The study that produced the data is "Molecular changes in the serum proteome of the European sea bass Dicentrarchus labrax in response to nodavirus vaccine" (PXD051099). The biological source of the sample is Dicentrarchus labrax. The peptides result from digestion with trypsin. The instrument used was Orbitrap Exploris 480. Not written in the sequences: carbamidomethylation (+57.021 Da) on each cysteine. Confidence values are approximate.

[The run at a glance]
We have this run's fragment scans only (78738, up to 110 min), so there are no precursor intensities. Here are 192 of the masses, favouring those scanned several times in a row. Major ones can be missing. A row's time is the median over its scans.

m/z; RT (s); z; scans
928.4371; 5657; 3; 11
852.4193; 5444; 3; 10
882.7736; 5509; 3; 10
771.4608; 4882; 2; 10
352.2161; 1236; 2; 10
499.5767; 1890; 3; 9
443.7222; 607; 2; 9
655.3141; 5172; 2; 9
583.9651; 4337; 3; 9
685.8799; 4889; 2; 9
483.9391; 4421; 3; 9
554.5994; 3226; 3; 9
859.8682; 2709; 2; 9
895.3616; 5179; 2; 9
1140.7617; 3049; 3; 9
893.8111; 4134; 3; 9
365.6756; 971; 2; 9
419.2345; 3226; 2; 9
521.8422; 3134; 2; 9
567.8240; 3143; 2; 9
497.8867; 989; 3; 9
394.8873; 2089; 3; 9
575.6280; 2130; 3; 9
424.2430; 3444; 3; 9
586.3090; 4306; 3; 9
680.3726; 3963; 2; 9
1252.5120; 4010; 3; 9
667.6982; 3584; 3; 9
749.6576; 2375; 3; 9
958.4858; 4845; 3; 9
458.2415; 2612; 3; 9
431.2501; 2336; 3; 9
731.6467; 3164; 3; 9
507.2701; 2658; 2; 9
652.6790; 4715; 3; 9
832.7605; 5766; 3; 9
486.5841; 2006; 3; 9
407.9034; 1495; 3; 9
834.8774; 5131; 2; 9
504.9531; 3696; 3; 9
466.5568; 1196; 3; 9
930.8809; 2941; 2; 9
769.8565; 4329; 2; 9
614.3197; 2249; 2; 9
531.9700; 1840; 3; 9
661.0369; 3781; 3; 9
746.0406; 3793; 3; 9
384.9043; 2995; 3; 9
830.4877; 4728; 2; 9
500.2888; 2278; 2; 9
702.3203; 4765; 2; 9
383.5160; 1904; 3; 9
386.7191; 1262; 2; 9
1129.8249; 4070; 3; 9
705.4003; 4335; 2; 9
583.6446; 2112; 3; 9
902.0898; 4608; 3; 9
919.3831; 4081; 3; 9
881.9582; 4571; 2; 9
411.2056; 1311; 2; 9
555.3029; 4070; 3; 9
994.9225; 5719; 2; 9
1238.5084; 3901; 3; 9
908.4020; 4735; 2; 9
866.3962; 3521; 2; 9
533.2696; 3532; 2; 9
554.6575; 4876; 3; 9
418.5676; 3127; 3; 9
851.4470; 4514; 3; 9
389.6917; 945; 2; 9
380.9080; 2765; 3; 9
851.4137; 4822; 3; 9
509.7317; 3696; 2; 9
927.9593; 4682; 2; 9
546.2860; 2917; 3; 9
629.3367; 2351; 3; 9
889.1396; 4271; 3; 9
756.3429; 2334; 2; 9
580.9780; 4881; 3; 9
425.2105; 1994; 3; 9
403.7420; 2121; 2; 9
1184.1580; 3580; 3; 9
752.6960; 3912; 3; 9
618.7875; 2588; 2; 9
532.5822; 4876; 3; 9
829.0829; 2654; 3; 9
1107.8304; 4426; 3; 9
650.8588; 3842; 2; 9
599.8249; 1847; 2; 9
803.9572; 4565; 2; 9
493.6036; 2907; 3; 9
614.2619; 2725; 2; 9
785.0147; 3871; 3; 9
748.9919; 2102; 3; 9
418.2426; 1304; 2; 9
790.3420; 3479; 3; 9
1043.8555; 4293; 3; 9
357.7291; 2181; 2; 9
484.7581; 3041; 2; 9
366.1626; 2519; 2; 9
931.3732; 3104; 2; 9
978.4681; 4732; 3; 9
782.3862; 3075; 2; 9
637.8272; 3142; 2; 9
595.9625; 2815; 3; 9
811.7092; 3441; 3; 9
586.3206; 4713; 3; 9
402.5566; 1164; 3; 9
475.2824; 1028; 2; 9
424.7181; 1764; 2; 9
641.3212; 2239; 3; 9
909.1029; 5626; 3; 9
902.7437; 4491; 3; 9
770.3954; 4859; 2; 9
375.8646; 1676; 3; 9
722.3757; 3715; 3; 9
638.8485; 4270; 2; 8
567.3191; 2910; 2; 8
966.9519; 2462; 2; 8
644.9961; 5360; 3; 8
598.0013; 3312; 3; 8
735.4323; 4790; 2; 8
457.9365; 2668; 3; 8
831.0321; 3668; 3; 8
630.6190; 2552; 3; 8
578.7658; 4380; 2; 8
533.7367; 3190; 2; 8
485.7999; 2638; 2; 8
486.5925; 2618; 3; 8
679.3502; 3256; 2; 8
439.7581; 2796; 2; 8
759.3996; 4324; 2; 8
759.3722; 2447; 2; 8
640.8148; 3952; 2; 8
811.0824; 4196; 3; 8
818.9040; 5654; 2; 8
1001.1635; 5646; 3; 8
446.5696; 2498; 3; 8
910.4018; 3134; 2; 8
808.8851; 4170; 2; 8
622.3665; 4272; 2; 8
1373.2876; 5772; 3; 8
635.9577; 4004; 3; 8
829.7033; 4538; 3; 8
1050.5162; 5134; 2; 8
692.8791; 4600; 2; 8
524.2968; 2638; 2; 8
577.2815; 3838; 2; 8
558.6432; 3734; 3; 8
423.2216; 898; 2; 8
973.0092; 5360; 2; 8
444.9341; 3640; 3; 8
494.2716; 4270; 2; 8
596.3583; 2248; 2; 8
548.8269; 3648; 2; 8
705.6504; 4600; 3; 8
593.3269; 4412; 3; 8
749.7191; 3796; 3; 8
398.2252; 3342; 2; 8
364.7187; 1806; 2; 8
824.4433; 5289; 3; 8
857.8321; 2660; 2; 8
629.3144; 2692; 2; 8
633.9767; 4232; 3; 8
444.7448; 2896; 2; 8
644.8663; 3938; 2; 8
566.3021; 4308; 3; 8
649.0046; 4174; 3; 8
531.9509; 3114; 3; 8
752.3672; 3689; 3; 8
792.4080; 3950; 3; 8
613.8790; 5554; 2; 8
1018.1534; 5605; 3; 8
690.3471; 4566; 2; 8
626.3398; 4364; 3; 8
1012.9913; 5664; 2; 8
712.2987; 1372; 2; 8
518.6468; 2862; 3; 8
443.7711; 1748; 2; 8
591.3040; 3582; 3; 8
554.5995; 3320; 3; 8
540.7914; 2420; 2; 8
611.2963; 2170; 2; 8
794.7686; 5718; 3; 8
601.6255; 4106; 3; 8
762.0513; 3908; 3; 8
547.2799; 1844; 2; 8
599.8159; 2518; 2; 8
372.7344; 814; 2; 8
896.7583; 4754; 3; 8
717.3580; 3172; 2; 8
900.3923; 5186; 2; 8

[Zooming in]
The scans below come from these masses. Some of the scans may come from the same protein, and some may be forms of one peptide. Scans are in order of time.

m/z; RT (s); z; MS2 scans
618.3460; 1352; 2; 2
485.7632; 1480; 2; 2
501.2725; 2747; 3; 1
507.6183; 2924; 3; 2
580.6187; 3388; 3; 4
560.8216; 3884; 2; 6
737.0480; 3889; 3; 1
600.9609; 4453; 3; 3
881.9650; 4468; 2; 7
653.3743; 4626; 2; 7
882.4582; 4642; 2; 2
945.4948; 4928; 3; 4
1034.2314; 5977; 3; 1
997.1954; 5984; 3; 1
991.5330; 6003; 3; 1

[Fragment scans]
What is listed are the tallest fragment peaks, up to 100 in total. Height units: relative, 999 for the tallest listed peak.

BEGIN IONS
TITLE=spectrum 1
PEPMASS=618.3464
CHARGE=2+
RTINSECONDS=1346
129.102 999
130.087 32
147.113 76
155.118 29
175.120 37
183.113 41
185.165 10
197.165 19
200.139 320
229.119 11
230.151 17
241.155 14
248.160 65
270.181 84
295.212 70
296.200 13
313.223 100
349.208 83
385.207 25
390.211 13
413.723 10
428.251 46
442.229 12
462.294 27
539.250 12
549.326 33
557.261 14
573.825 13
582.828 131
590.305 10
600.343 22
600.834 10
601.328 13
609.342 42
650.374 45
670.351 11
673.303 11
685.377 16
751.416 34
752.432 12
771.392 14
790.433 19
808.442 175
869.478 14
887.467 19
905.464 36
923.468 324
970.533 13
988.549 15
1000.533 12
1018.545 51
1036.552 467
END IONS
Top hit: AKLDGTTSLTTK
Assignment confidence: high, 99%
Lower-ranked matches: none in contention
From: Vitellogenin domain-containing protein (apobb.1, A0A8C4GX89)
Peaks accounted for: y1-H2O (129.102), y10 (1036.552), y9 (923.468), b2 (200.139), y8 (808.442), y11++ (582.828), b3 (313.223), y3 (349.208), y1 (147.113), b3-H2O (295.212), y2 (248.160), y10-H2O (1018.545), b4 (428.251), y6 (650.374), p-H2O++ (609.342), b2-NH3 (183.113), y9-H2O (905.464), y7 (751.416), y5 (549.326), y1-NH3 (130.087), y4 (462.294), y8-H2O (790.433), y2-H2O (230.151), b9-H2O (869.478), y11-H2O++ (573.825), b3-NH3 (296.200), int. LD (229.119)

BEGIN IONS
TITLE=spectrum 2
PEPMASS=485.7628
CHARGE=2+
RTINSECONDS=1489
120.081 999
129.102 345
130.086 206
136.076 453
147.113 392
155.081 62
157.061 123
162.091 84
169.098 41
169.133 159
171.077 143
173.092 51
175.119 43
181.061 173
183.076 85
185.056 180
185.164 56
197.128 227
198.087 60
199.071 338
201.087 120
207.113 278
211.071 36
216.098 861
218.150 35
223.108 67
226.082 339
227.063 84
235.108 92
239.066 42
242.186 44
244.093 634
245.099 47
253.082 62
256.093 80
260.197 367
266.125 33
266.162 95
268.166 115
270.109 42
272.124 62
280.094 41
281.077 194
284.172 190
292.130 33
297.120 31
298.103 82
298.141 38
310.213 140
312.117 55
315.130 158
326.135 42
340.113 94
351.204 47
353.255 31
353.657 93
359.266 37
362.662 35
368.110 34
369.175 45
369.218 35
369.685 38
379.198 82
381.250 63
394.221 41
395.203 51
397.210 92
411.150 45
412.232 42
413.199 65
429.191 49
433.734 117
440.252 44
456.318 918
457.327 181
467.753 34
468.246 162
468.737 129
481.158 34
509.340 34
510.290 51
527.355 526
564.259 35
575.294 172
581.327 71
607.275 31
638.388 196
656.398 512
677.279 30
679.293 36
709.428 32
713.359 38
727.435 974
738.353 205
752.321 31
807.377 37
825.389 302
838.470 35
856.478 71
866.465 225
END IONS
Top hit: NEAEAPVIK
Assignment confidence: high, 99%
Lower-ranked matches: none in contention
From: Vitellogenin domain-containing protein (apobb.1, A0A8C4GX89)
Peaks accounted for: y7 (727.435), y4 (456.318), a2 (216.098), b2 (244.093), y5 (527.355), y6 (656.398), y1 (147.113), y2 (260.197), y1-H2O (129.102), b2-H2O (226.082), int. PV (197.128), y1-NH3 (130.086), y6-H2O (638.388), int. PV-CO (169.133), b3 (315.130), int. PVI (310.213), int. EA (201.087), int. APV (268.166), int. EAPV (397.210), int. EA-H2O (183.076), b2-NH3 (227.063), b3-NH3 (298.103), y8 (856.478), int. APVI (381.250), int. AEA (272.124), int. EA-CO (173.092), int. AEAP (369.175), y2-H2O (242.186), int. AP (169.098), int. EAP (298.141), y3 (359.266), y8-H2O (838.470), y7-H2O (709.428), b3-H2O (297.120)

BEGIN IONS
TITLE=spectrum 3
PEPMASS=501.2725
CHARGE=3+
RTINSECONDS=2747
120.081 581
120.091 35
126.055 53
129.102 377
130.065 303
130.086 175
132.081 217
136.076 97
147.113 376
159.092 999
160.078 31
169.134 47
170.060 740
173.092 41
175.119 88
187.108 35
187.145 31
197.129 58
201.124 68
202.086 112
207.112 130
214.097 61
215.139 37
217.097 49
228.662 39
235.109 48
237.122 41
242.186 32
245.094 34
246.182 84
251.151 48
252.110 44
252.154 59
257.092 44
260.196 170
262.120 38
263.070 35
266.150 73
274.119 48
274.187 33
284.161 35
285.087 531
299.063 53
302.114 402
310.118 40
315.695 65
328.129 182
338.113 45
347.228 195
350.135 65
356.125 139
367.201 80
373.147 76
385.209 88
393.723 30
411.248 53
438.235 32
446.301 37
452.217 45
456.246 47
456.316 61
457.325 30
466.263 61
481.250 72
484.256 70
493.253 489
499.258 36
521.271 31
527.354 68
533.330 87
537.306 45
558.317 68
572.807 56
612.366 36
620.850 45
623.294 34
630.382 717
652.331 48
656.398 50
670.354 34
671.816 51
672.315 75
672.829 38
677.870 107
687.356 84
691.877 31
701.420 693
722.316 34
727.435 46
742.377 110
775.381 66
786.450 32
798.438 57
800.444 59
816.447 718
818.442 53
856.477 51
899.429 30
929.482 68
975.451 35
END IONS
Relative to scan 2, the neutral mass is about 531.28 Da heavier. Shared peaks include scan 2's y1, y2, y4, y5, y6, y7 and y8. Moved by the same mass: that scan's b2 to 775.381 (b6 here).
Top hit: FNIRN(deam)EAEAPVIK
Assignment confidence: fairly high, 95%
Lower-ranked matches: none in contention
From: Vitellogenin domain-containing protein (apobb.1, A0A8C4GX89)
Peaks accounted for: F immonium (120.081), y1-H2O (129.102), y1 (147.113), y1-NH3 (130.086), y2 (260.196), y12++ (677.870), y5 (527.354), b6 (775.381), y4 (456.316), y8 (856.477), y6 (656.398), y7 (727.435), y11++ (620.850), y4++ (228.662), b2 (262.120), b8 (975.451), b2-NH3 (245.094), y2-H2O (242.186)

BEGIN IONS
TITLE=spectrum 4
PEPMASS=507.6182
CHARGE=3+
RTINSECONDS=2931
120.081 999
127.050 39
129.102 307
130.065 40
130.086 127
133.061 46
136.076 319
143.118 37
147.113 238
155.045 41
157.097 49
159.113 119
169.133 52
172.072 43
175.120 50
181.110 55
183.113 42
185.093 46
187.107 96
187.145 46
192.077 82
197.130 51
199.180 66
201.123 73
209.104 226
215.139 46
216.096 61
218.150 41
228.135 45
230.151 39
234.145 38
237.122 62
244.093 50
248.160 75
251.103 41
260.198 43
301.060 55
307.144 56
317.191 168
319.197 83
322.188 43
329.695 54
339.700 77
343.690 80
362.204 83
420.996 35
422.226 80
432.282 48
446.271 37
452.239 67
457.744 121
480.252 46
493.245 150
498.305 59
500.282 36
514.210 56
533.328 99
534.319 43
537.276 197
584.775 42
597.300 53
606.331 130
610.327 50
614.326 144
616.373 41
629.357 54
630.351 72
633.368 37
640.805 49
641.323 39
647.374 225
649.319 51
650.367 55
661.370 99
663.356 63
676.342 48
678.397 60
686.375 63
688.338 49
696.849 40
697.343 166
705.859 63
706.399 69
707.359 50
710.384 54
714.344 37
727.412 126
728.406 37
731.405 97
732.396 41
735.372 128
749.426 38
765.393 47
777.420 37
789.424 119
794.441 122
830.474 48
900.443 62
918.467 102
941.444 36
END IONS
Top hit: GNTKVNIFNTLTAK
Assignment confidence: high, 99%
Lower-ranked matches: none in contention
From: Vitellogenin domain-containing protein (apobb.1, A0A8C4GX89)
Peaks accounted for: F immonium (120.081), y1-H2O (129.102), y1 (147.113), y6 (647.374), b6 (614.326), y1-NH3 (130.086), b7 (727.412), y7 (794.441), y5 (533.328), y3 (319.197), y2-NH3 (201.123), y6-NH3 (630.351), b7-NH3 (710.384), y6-H2O (629.357), b6-NH3 (597.300), y4 (432.282), b2 (172.072), y2 (218.150), b2-NH3 (155.045), y7-NH3 (777.420), b5 (500.282)

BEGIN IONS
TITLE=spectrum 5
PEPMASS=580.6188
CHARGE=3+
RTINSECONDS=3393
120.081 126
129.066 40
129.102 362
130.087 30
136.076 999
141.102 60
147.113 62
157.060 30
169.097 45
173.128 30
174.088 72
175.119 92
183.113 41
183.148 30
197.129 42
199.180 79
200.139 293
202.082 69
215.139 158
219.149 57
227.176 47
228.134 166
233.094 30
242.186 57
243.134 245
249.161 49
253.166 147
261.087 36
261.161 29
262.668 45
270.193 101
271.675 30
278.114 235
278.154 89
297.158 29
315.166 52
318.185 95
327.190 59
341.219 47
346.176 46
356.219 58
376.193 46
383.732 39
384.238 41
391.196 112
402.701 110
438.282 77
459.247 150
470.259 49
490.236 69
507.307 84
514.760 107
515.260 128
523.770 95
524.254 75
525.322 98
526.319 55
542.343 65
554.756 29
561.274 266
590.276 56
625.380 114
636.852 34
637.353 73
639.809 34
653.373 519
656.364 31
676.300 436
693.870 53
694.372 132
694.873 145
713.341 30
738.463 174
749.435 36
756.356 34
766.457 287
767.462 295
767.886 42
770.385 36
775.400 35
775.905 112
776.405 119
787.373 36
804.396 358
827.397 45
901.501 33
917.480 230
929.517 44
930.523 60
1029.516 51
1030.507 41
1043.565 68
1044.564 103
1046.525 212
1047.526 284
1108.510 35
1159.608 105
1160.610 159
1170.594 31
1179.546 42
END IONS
Top hit: NSLFVASGHASLYDMK
Assignment confidence: high, 99%
Lower-ranked matches: none in contention
From: Vitellogenin domain-containing protein (apobb.1, A0A8C4GX89)
Peaks accounted for: Y immonium (136.076), y1-H2O (129.102), y15-H2O++ (804.396), F immonium (120.081), y2 (278.154), a2 (174.088), b2 (202.082), y1 (147.113), y11++ (590.276), b3 (315.166), y7 (827.397), y11 (1179.546), y10 (1108.510), y12++ (639.809), y6 (756.356), y1-NH3 (130.087), y13++ (713.341), y10++ (554.756), b3-H2O (297.158)

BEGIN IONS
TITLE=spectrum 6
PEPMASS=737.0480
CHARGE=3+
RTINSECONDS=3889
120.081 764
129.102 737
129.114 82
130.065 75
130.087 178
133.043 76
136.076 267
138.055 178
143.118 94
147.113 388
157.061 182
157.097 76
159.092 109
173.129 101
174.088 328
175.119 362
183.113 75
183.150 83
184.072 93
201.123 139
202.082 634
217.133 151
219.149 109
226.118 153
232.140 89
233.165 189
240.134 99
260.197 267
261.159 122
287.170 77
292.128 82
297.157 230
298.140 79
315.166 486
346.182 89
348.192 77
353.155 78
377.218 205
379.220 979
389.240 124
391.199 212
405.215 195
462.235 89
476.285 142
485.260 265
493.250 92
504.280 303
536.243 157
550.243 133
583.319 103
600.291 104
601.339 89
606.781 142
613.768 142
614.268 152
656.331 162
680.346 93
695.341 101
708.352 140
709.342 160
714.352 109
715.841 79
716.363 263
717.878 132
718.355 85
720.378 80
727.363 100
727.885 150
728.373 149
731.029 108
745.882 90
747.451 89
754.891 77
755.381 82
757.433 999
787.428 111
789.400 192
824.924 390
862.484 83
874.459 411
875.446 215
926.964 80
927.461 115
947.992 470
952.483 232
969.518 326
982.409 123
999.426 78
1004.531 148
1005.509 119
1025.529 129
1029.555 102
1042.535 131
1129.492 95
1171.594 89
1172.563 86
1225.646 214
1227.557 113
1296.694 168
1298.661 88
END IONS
Against scan 5, the neutral mass is about 469.29 Da heavier. The peaks in common include that scan's b2, b3 and y1. Moved by the same mass, divided by the ion's charge: scan 5's y2 to 747.451 (y6 here), y6 to 1225.646 (y10 here), y7 to 1296.694 (y11 here), y10++ to 789.400 (y14++ here), y11++ to 824.924 (y15++ here).
Top hit: NSLFVASGHASLYDMKVELK
Assignment confidence: high, 99%
Lower-ranked matches: none in contention
From: Vitellogenin domain-containing protein (apobb.1, A0A8C4GX89)
Peaks accounted for: F immonium (120.081), y1-H2O (129.102), b2 (202.082), b3 (315.166), y17++ (947.992), y16++ (874.459), y15++ (824.924), y1 (147.113), a2 (174.088), Y immonium (136.076), y2 (260.197), b3-H2O (297.157), y10 (1225.646), int. FVAS (405.215), y14++ (789.400), y1-NH3 (130.087), y11 (1296.694), y18++ (1004.531), y8 (1025.529), y3 (389.240), b2-H2O (184.072), y13++ (745.882), b4 (462.235), y6 (747.451), y7 (862.484), b3-NH3 (298.140), int. ASGH (353.155), a3 (287.170), int. SLF (348.192)

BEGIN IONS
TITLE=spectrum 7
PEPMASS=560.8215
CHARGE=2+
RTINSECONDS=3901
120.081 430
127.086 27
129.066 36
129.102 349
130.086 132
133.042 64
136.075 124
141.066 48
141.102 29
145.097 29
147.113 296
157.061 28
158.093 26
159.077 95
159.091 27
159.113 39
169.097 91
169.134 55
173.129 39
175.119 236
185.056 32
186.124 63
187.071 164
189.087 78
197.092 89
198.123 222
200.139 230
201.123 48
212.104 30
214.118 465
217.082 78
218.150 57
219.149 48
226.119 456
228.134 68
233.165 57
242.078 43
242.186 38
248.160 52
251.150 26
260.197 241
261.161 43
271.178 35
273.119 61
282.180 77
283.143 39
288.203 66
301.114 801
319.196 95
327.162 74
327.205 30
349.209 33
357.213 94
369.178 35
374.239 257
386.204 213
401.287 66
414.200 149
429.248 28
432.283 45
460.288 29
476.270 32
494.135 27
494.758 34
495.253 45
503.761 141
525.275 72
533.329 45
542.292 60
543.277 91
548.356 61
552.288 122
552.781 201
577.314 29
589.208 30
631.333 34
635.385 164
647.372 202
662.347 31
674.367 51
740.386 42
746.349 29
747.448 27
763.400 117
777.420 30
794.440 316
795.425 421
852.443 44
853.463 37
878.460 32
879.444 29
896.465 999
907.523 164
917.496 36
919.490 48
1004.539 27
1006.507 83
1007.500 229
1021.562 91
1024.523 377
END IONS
Relative to scan 4, this peptide measures about 400.20 Da lighter. Recurring here: scan 4's y1, y2, y3, y4, y5, y6 and y7. Shifted by that mass: that scan's b6 to 214.118 (b2 here), b7 to 327.205 (b3 here).
Top hit: VNIFNTLTAK
Assignment confidence: high, 99%
Lower-ranked matches: none in contention
From: Vitellogenin domain-containing protein (apobb.1, A0A8C4GX89)
Peaks accounted for: b2 (214.118), F immonium (120.081), y1-H2O (129.102), y7 (794.440), y1 (147.113), y2-H2O (200.139), y6 (647.372), y8 (907.523), y1-NH3 (130.086), y3 (319.196), y9 (1021.562), b2-NH3 (197.092), a2 (186.124), y2 (218.150), y2-NH3 (201.123), y5 (533.329), y4 (432.283), b3 (327.205), y7-NH3 (777.420), y9-NH3 (1004.539)

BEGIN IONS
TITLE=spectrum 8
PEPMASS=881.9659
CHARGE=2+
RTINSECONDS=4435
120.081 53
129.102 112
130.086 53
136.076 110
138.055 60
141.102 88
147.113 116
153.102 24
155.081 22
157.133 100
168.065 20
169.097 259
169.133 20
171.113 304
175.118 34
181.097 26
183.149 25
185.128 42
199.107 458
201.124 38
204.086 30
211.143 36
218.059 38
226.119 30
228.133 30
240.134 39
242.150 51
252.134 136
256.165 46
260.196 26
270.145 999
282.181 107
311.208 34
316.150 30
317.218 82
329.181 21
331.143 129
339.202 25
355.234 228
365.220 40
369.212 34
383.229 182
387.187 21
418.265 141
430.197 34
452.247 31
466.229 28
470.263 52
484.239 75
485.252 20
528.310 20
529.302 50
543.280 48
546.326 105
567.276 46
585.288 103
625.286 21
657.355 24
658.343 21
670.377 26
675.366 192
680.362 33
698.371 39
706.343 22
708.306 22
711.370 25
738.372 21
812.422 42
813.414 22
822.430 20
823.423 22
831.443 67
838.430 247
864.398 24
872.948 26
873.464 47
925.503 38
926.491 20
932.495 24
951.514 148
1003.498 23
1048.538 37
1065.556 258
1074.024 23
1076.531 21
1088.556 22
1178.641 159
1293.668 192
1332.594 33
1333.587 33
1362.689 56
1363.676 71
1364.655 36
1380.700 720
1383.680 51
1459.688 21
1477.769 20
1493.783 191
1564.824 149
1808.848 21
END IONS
Top hit: TPAISDLNLYEQTGLK
Assignment confidence: high, 99%
Lower-ranked matches: none in contention
From: Vitellogenin domain-containing protein (apobb.1, A0A8C4GX89)
Peaks accounted for: b3 (270.145), y12 (1380.700), b2 (199.107), a2 (171.113), int. PA (169.097), y9 (1065.556), y7 (838.430), a4 (355.234), y6 (675.366), y11 (1293.668), y13 (1493.783), b4 (383.229), y10 (1178.641), y14 (1564.824), y8 (951.514), y4 (418.265), b3-H2O (252.134), y1 (147.113), y1-H2O (129.102), Y immonium (136.076), int. PAI (282.181), y5 (546.326), b6 (585.288), int. AI-CO (157.133), int. PA-CO (141.102), y3 (317.218), int. PAISD (484.239), y12-NH3 (1363.676), y15++ (831.443), y12-H2O (1362.689), y1-NH3 (130.086), b5 (470.263), a3 (242.150), y5-NH3 (529.302), b6-H2O (567.276), b8 (812.422), int. AI (185.128), b4-H2O (365.220), b7 (698.371), b9 (925.503), int. IS (201.124), y9-NH3 (1048.538), int. PAIS (369.212), b7-H2O (680.362), b5-H2O (452.247), int. LN (228.133), int. ISD (316.150), b2-H2O (181.097), a7 (670.377), y2 (260.196), y6-H2O (657.355), b10 (1088.556), int. AISD (387.187), y6-NH3 (658.343), y5-H2O (528.310), y15-H2O++ (822.430)

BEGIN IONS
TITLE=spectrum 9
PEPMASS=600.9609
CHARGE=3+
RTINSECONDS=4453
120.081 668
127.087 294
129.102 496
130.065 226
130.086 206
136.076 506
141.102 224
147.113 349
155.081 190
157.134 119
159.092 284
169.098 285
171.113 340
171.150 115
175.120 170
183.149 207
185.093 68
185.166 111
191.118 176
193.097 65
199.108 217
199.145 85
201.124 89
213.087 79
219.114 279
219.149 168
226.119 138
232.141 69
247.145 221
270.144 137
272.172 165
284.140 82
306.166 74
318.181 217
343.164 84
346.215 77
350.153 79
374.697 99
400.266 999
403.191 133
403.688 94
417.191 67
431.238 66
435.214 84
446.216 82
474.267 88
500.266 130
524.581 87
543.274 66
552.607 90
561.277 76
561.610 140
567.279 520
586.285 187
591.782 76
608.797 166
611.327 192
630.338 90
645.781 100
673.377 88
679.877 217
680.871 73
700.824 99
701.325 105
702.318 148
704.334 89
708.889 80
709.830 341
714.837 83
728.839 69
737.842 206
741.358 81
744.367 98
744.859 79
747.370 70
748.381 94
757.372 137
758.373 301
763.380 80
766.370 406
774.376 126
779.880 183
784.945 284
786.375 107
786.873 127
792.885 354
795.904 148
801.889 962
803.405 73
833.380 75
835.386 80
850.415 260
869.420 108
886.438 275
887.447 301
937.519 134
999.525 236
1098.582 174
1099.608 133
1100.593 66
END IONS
Top hit: TPAISDLNLYEQTGLK, carrying a calcium ion in place of two protons (+37.947 Da) at an undetermined site
Assignment confidence: very low, 35%
Lower-ranked matches: none in contention
From: Vitellogenin domain-containing protein (apobb.1, A0A8C4GX89), if the peptide is right
Peaks accounted for: y14++ (801.889), b6-H2O (567.279), Y immonium (136.076), y1-H2O (129.102), y13++ (766.370), y14-H2O++ (792.885), y1 (147.113), y12++ (709.830), a2 (171.113), y15++ (850.415), b2 (199.108), y1-NH3 (130.086), y10++ (608.797), b3 (270.144), y13-H2O++ (757.372), y12-H2O++ 13C (701.325), y12-H2O++ (700.824), y4-NH3++ (201.124), int. DLN (343.164)

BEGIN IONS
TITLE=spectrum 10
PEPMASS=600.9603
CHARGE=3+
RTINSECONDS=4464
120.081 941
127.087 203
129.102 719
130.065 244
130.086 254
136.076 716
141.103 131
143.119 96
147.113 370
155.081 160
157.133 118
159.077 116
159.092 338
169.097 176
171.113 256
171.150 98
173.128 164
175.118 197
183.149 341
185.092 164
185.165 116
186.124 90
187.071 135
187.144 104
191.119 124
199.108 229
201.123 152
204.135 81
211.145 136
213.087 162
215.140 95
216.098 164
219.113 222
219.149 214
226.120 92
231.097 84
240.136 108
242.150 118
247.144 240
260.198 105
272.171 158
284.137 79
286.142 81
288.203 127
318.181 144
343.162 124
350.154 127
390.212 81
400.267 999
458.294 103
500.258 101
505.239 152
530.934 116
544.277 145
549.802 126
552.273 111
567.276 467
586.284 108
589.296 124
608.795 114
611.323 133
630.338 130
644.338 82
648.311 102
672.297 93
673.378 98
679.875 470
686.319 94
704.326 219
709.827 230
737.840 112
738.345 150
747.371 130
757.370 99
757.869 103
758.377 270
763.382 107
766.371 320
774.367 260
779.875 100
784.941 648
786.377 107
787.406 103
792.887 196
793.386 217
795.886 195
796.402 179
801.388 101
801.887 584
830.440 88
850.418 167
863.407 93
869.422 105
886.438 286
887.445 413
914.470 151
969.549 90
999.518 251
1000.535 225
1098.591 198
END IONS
Top hit: TPAISDLNLYEQTGLK with a calcium ion in place of two protons (+37.947 Da) (unlocalised)
Assignment confidence: low, 40%
Lower-ranked matches: none in contention
From: Vitellogenin domain-containing protein (apobb.1, A0A8C4GX89), if the peptide is right
Peaks accounted for: y1-H2O (129.102), Y immonium (136.076), y14++ (801.887), b6-H2O (567.276), y1 (147.113), y13++ (766.371), a2 (171.113), y1-NH3 (130.086), y12++ (709.827), b2 (199.108), y14-H2O++ 13C (793.386), y14-H2O++ (792.887), y15++ (850.418), y4-NH3++ (201.123), int. DLN (343.162), a3 (242.150), y10++ (608.795), y2 (260.198), y13-H2O++ 13C (757.869), y13-H2O++ (757.370)

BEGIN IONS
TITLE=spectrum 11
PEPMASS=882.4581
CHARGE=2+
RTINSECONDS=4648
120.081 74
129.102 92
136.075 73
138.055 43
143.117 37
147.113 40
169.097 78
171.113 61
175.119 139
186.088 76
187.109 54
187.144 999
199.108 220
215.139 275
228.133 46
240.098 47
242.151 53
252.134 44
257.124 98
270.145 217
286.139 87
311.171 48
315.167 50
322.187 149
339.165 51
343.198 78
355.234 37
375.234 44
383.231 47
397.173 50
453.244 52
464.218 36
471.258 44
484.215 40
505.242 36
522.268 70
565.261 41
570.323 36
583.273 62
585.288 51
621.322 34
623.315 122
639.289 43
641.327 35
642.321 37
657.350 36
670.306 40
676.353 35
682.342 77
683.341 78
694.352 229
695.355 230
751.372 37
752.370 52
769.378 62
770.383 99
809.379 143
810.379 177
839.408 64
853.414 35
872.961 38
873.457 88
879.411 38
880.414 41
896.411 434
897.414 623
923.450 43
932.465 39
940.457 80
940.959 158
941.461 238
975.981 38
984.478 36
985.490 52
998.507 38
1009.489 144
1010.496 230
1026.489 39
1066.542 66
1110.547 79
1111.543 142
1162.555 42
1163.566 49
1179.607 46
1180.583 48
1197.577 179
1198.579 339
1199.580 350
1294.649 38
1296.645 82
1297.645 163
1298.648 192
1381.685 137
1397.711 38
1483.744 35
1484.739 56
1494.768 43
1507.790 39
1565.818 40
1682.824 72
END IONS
Relative to scan 8, the neutral mass is about 0.98 Da heavier. The peaks in common include scan 8's b2, b3, b4, b6 and y1. Moved by the same mass: that scan's y6 to 676.353, y7 to 839.408, y9 to 1066.542, y11 to 1294.649, y12 to 1381.685.
Top hit: TPAISDLNLYEQ(deam)TGLK
Assignment confidence: fairly high, 85%
Lower-ranked matches: none in contention
From: Vitellogenin domain-containing protein (apobb.1, A0A8C4GX89)
Peaks accounted for: b2 (199.108), b3 (270.145), y12 (1381.685), y1-H2O (129.102), p-H2O++ (873.457), y12-H2O++ (682.342), Y immonium (136.075), y9 (1066.542), y7 (839.408), a2 (171.113), a3 (242.151), b6 (585.288), b4 (383.231), b3-H2O (252.134), y13 (1494.768), y1 (147.113), y14 (1565.818), y11 (1294.649), a4 (355.234), y6 (676.353)

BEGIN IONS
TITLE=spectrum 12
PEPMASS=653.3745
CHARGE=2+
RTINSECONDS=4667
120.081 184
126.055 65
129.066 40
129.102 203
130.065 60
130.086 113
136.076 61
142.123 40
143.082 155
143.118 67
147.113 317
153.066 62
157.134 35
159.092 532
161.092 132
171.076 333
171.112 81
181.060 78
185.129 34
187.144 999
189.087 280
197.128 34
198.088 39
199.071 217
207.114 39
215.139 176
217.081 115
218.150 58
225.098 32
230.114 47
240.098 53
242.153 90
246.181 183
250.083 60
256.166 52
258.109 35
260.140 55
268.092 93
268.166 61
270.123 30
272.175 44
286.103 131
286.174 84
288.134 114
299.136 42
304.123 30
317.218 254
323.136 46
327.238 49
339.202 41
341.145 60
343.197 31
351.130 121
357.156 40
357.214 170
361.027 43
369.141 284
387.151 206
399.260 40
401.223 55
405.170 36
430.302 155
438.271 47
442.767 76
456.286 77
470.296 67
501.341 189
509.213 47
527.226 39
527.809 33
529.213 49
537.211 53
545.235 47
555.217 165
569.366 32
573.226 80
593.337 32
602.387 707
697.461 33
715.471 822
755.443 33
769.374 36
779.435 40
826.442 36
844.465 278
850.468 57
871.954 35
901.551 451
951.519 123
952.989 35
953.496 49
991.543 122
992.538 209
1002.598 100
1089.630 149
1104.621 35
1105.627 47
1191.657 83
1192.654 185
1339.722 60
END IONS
Top hit: LGAITASVFEGLK
Assignment confidence: fairly high, 90%
Lower-ranked matches: none in contention
From: Vitellogenin domain-containing protein (apobb.1, A0A8C4GX89)
Peaks accounted for: y1 (147.113), y3 (317.218), y1-H2O (129.102), y12 (1192.654), F immonium (120.081), y9 (951.519), y1-NH3 (130.086), b3 (242.153), b2 (171.112), b5 (456.286), a2 (143.118), y8 (850.468), b5-H2O (438.271), y7 (779.435), y5 (593.337)
Further peaks fit a co-eluting peptide: ESSTWLTALAVK/2 at m/z 653.36, with b2 (217.081), y2 (246.181), y4 (430.302), y5 (501.341), y6 (602.387), y7 (715.471), y8 (901.551), y9 (1002.598), y10 (1089.630)

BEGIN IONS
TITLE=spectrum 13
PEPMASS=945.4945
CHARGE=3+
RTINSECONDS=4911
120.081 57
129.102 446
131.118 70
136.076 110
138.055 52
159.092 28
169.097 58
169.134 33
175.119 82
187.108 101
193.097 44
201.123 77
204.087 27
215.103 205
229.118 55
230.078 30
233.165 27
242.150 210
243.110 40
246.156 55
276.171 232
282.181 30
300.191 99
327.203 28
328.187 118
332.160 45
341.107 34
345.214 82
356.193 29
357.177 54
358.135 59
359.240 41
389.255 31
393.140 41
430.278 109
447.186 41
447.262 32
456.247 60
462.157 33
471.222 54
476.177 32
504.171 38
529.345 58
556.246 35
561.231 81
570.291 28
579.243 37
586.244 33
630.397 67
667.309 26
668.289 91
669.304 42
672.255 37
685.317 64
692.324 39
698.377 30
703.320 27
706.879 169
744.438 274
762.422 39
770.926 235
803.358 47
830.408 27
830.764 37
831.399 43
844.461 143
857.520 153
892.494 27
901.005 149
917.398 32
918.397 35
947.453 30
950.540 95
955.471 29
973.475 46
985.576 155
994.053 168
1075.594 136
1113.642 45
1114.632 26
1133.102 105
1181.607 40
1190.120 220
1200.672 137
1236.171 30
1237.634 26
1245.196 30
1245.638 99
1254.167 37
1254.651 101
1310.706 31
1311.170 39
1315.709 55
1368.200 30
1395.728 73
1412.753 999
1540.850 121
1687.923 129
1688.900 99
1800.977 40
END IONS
Top hit: VDLQNDYSVIFKPDSQQINTVALAR
Assignment confidence: high, 99%
Lower-ranked matches: none in contention
From: Vitellogenin domain-containing protein (apobb.1, A0A8C4GX89)
Peaks accounted for: y13 (1412.753), y7 (744.438), y14++ (770.926), int. FK (276.171), y21++ (1190.120), int. LQ (242.150), b2 (215.103), y13++ (706.879), y18++ (994.053), y9 (985.576), y8 (857.520), y16++ (901.005), y15++ (844.461), y11 (1200.672), y19++ (1075.594), y15 (1687.923), y14 (1540.850), b3 (328.187), Y immonium (136.076), y4 (430.278), y20++ (1133.102), a2 (187.108), a3 (300.191), y22-NH3++ (1245.638), y17++ (950.540), b6-NH3 (668.289), y1 (175.119), int. TV (201.123), y13-NH3 (1395.728), y6 (630.397), b6 (685.317), b4 (456.247), int. QND (358.135), y5 (529.345), F immonium (120.081), y2 (246.156), int. DL (229.118), y12 (1315.709), int. DLQN (471.222), int. DLQ (357.177), y10 (1113.642), y3 (359.240), int. NDY (393.140), y21-NH3++ (1181.607), int. QN (243.110), y16 (1800.977), y14-NH3++ (762.422), y22++ (1254.167), b8-NH3 (918.397), b8-H2O (917.398), int. SVIF (447.262), y23++ (1310.706), int. IFK (389.255), y24++ (1368.200), int. ND (230.078), int. LQN (356.193), b5 (570.291), y16-NH3++ (892.494), b6-H2O (667.309)

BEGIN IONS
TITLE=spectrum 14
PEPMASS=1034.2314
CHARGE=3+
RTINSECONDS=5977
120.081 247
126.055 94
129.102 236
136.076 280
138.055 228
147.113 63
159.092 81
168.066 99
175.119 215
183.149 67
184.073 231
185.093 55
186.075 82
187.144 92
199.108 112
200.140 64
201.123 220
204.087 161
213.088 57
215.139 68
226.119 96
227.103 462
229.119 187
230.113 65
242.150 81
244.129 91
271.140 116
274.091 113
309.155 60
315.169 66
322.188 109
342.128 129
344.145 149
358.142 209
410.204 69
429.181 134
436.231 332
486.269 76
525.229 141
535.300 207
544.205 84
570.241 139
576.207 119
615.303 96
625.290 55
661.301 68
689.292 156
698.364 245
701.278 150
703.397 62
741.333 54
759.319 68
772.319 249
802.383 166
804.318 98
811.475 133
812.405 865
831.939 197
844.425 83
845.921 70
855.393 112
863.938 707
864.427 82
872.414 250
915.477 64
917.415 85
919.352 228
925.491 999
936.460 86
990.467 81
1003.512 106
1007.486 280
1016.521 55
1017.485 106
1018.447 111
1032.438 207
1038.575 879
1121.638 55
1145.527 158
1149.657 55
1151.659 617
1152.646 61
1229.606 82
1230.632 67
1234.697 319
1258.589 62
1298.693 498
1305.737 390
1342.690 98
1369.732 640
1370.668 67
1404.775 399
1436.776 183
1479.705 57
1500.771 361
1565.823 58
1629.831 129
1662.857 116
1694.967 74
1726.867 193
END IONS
Top hit: KSQAAPLVDMMGLIQIPSVGNLITELSFK
Assignment confidence: low, 45%
Lower-ranked matches: none in contention
From: Vitellogenin domain-containing protein (apobb.1, A0A8C4GX89), if the peptide is right
Peaks accounted for: y13 (1404.775), F immonium (120.081), y1-H2O (129.102), b2-NH3 (199.108), b13 (1342.690), b12++ (615.303), b12 (1229.606), b5 (486.269), y1 (147.113), b15-H2O (1565.823)

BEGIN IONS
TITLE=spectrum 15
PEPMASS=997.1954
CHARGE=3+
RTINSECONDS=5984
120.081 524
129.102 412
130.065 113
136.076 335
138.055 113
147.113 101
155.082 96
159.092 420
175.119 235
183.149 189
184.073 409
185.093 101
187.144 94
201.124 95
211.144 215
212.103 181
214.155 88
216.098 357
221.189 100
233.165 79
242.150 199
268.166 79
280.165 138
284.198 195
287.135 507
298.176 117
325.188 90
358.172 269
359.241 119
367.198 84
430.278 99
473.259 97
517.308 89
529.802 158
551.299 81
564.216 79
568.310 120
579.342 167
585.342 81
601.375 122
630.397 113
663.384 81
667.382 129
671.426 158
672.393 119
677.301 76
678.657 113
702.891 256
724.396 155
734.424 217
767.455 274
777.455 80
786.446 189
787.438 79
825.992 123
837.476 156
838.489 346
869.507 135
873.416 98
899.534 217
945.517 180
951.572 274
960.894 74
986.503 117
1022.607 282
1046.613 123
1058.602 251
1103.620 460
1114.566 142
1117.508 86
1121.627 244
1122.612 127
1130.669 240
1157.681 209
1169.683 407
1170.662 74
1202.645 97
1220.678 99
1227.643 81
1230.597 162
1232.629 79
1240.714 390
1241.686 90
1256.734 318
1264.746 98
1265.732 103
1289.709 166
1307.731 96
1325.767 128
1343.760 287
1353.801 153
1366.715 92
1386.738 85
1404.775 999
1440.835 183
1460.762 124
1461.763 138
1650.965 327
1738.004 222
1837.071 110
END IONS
Top hit: SQAAPLVDMM(ox)GLIQIPSVGNLITELSFK as its M+1 isotope
Assignment confidence: low, 50%
Lower-ranked matches: SQAAPLVDM(ox)MGLIQIPSVGNLITELSFK as its M+1 isotope (low, 45%); SQAAPLVDM(ox)MGLIQ(deam)IPSVGNLITELSFK (very low, 5%)
From: Vitellogenin domain-containing protein (apobb.1, A0A8C4GX89)
Peaks accounted for (first sequence): y13 (1404.775), F immonium (120.081), b3 (287.135), y10-H2O (1103.620), y1-H2O (129.102), b2 (216.098), b4 (358.172), y13++ (702.891), y10 (1121.627), int. GLI (284.198), y12-H2O (1289.709), b12 (1230.597), y7 (837.476), y6 (724.396), int. IPS-H2O (280.165), b7 (667.382), b6 (568.310), int. IPS (298.176), y1 (147.113), y11 (1220.678), y22-NH3++ (1202.645), y12 (1307.731), b11 (1117.508), y13-H2O (1386.738)

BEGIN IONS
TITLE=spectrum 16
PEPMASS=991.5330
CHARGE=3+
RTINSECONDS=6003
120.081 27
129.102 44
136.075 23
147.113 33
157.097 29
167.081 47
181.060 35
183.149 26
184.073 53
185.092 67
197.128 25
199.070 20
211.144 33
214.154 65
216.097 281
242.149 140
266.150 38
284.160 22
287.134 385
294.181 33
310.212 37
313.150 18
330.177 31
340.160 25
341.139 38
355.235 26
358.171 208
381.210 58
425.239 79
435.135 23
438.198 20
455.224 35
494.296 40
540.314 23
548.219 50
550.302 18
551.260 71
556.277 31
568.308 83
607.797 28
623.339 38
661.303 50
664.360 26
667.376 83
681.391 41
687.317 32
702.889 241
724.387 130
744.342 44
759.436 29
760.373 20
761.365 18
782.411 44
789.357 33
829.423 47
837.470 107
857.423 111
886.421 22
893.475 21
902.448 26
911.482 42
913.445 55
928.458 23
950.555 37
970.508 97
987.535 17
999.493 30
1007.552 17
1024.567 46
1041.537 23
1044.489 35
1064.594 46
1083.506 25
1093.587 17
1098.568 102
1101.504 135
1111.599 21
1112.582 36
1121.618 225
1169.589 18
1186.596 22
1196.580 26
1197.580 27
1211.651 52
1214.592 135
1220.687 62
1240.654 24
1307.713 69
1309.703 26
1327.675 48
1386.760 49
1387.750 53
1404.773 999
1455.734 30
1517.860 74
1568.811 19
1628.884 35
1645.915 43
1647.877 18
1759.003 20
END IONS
Top hit: SQAAPLVDMMGLIQIPSVGNLITELSFK
Assignment confidence: high, 99%
Lower-ranked matches: none in contention
From: Vitellogenin domain-containing protein (apobb.1, A0A8C4GX89)
Peaks accounted for: y13 (1404.773), b3 (287.134), b2 (216.097), y13++ (702.889), y10 (1121.618), b4 (358.171), int. IQ (242.149), b11 (1101.504), b12 (1214.592), y6 (724.387), y7 (837.470), b7 (667.376), b6 (568.308), int. PLVD (425.239), y14 (1517.860), y12 (1307.713), int. PS (185.092), int. IQ-CO (214.154), y11 (1220.687), y3 (381.210), b9 (913.445), y13-NH3 (1387.750), y13-H2O (1386.760), b13 (1327.675), int. PS-H2O (167.081), y9 (1064.594), y1-H2O (129.102), b8 (782.411), y15 (1645.915), y4 (494.296), int. PSV-H2O (266.150), y5 (623.339), int. PLV (310.212), y8 (950.555), y15-NH3 (1628.884), b5 (455.224), b10 (1044.489), y2 (294.181), int. PL (211.144), y1 (147.113), int. PLVDMM (687.317), int. PLVDM (556.277), a4 (330.177), b14 (1455.734), int. VG (157.097), y14++ (759.436), F immonium (120.081), b12-H2O 13C (1197.580), int. PL-CO (183.149), b12-H2O (1196.580), int. LIQ (355.235), b4-H2O (340.160), a6 (540.314), int. DMMG (435.135), a12 (1186.596), int. PSV (284.160), y16 (1759.003), b2-NH3 (199.070), b5-NH3 (438.198), b15 (1568.811), b6-H2O (550.302)

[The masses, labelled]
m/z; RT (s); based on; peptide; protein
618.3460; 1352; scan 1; AKLDGTTSLTTK; apobb.1
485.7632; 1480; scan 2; NEAEAPVIK; apobb.1
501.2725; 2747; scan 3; FNIRN(deam)EAEAPVIK; apobb.1
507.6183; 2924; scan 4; GNTKVNIFNTLTAK; apobb.1
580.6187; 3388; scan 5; NSLFVASGHASLYDMK; apobb.1
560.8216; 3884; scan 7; VNIFNTLTAK; apobb.1
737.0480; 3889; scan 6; NSLFVASGHASLYDMKVELK; apobb.1
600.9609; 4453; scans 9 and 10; TPAISDLNLYEQTGLK with a calcium ion in place of two protons (+37.947 Da) (unlocalised) (only a guess); apobb.1, if the peptide is right
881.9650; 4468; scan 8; TPAISDLNLYEQTGLK; apobb.1
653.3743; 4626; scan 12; LGAITASVFEGLK; apobb.1
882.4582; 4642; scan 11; TPAISDLNLYEQ(deam)TGLK; apobb.1
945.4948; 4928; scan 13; VDLQNDYSVIFKPDSQQINTVALAR; apobb.1
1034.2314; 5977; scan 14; KSQAAPLVDMMGLIQIPSVGNLITELSFK (only a guess); apobb.1, if the peptide is right
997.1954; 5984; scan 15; SQAAPLVDMM(ox)GLIQIPSVGNLITELSFK as its M+1 isotope (modification uncertain); apobb.1
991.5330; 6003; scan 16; SQAAPLVDMMGLIQIPSVGNLITELSFK; apobb.1

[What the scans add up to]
- Scans 1, 2, 3, 4, 5, 6, 7, 8, 11, 12, 13, 15 and 16: 11 peptides of Vitellogenin domain-containing protein (apobb.1, A0A8C4GX89). These scans cover residues 2808-2840, 2876-2914, 2966-2981, 3002-3029 and 3051-3075 of its 3807 residues. Scans 9, 10 and 14 may belong here too.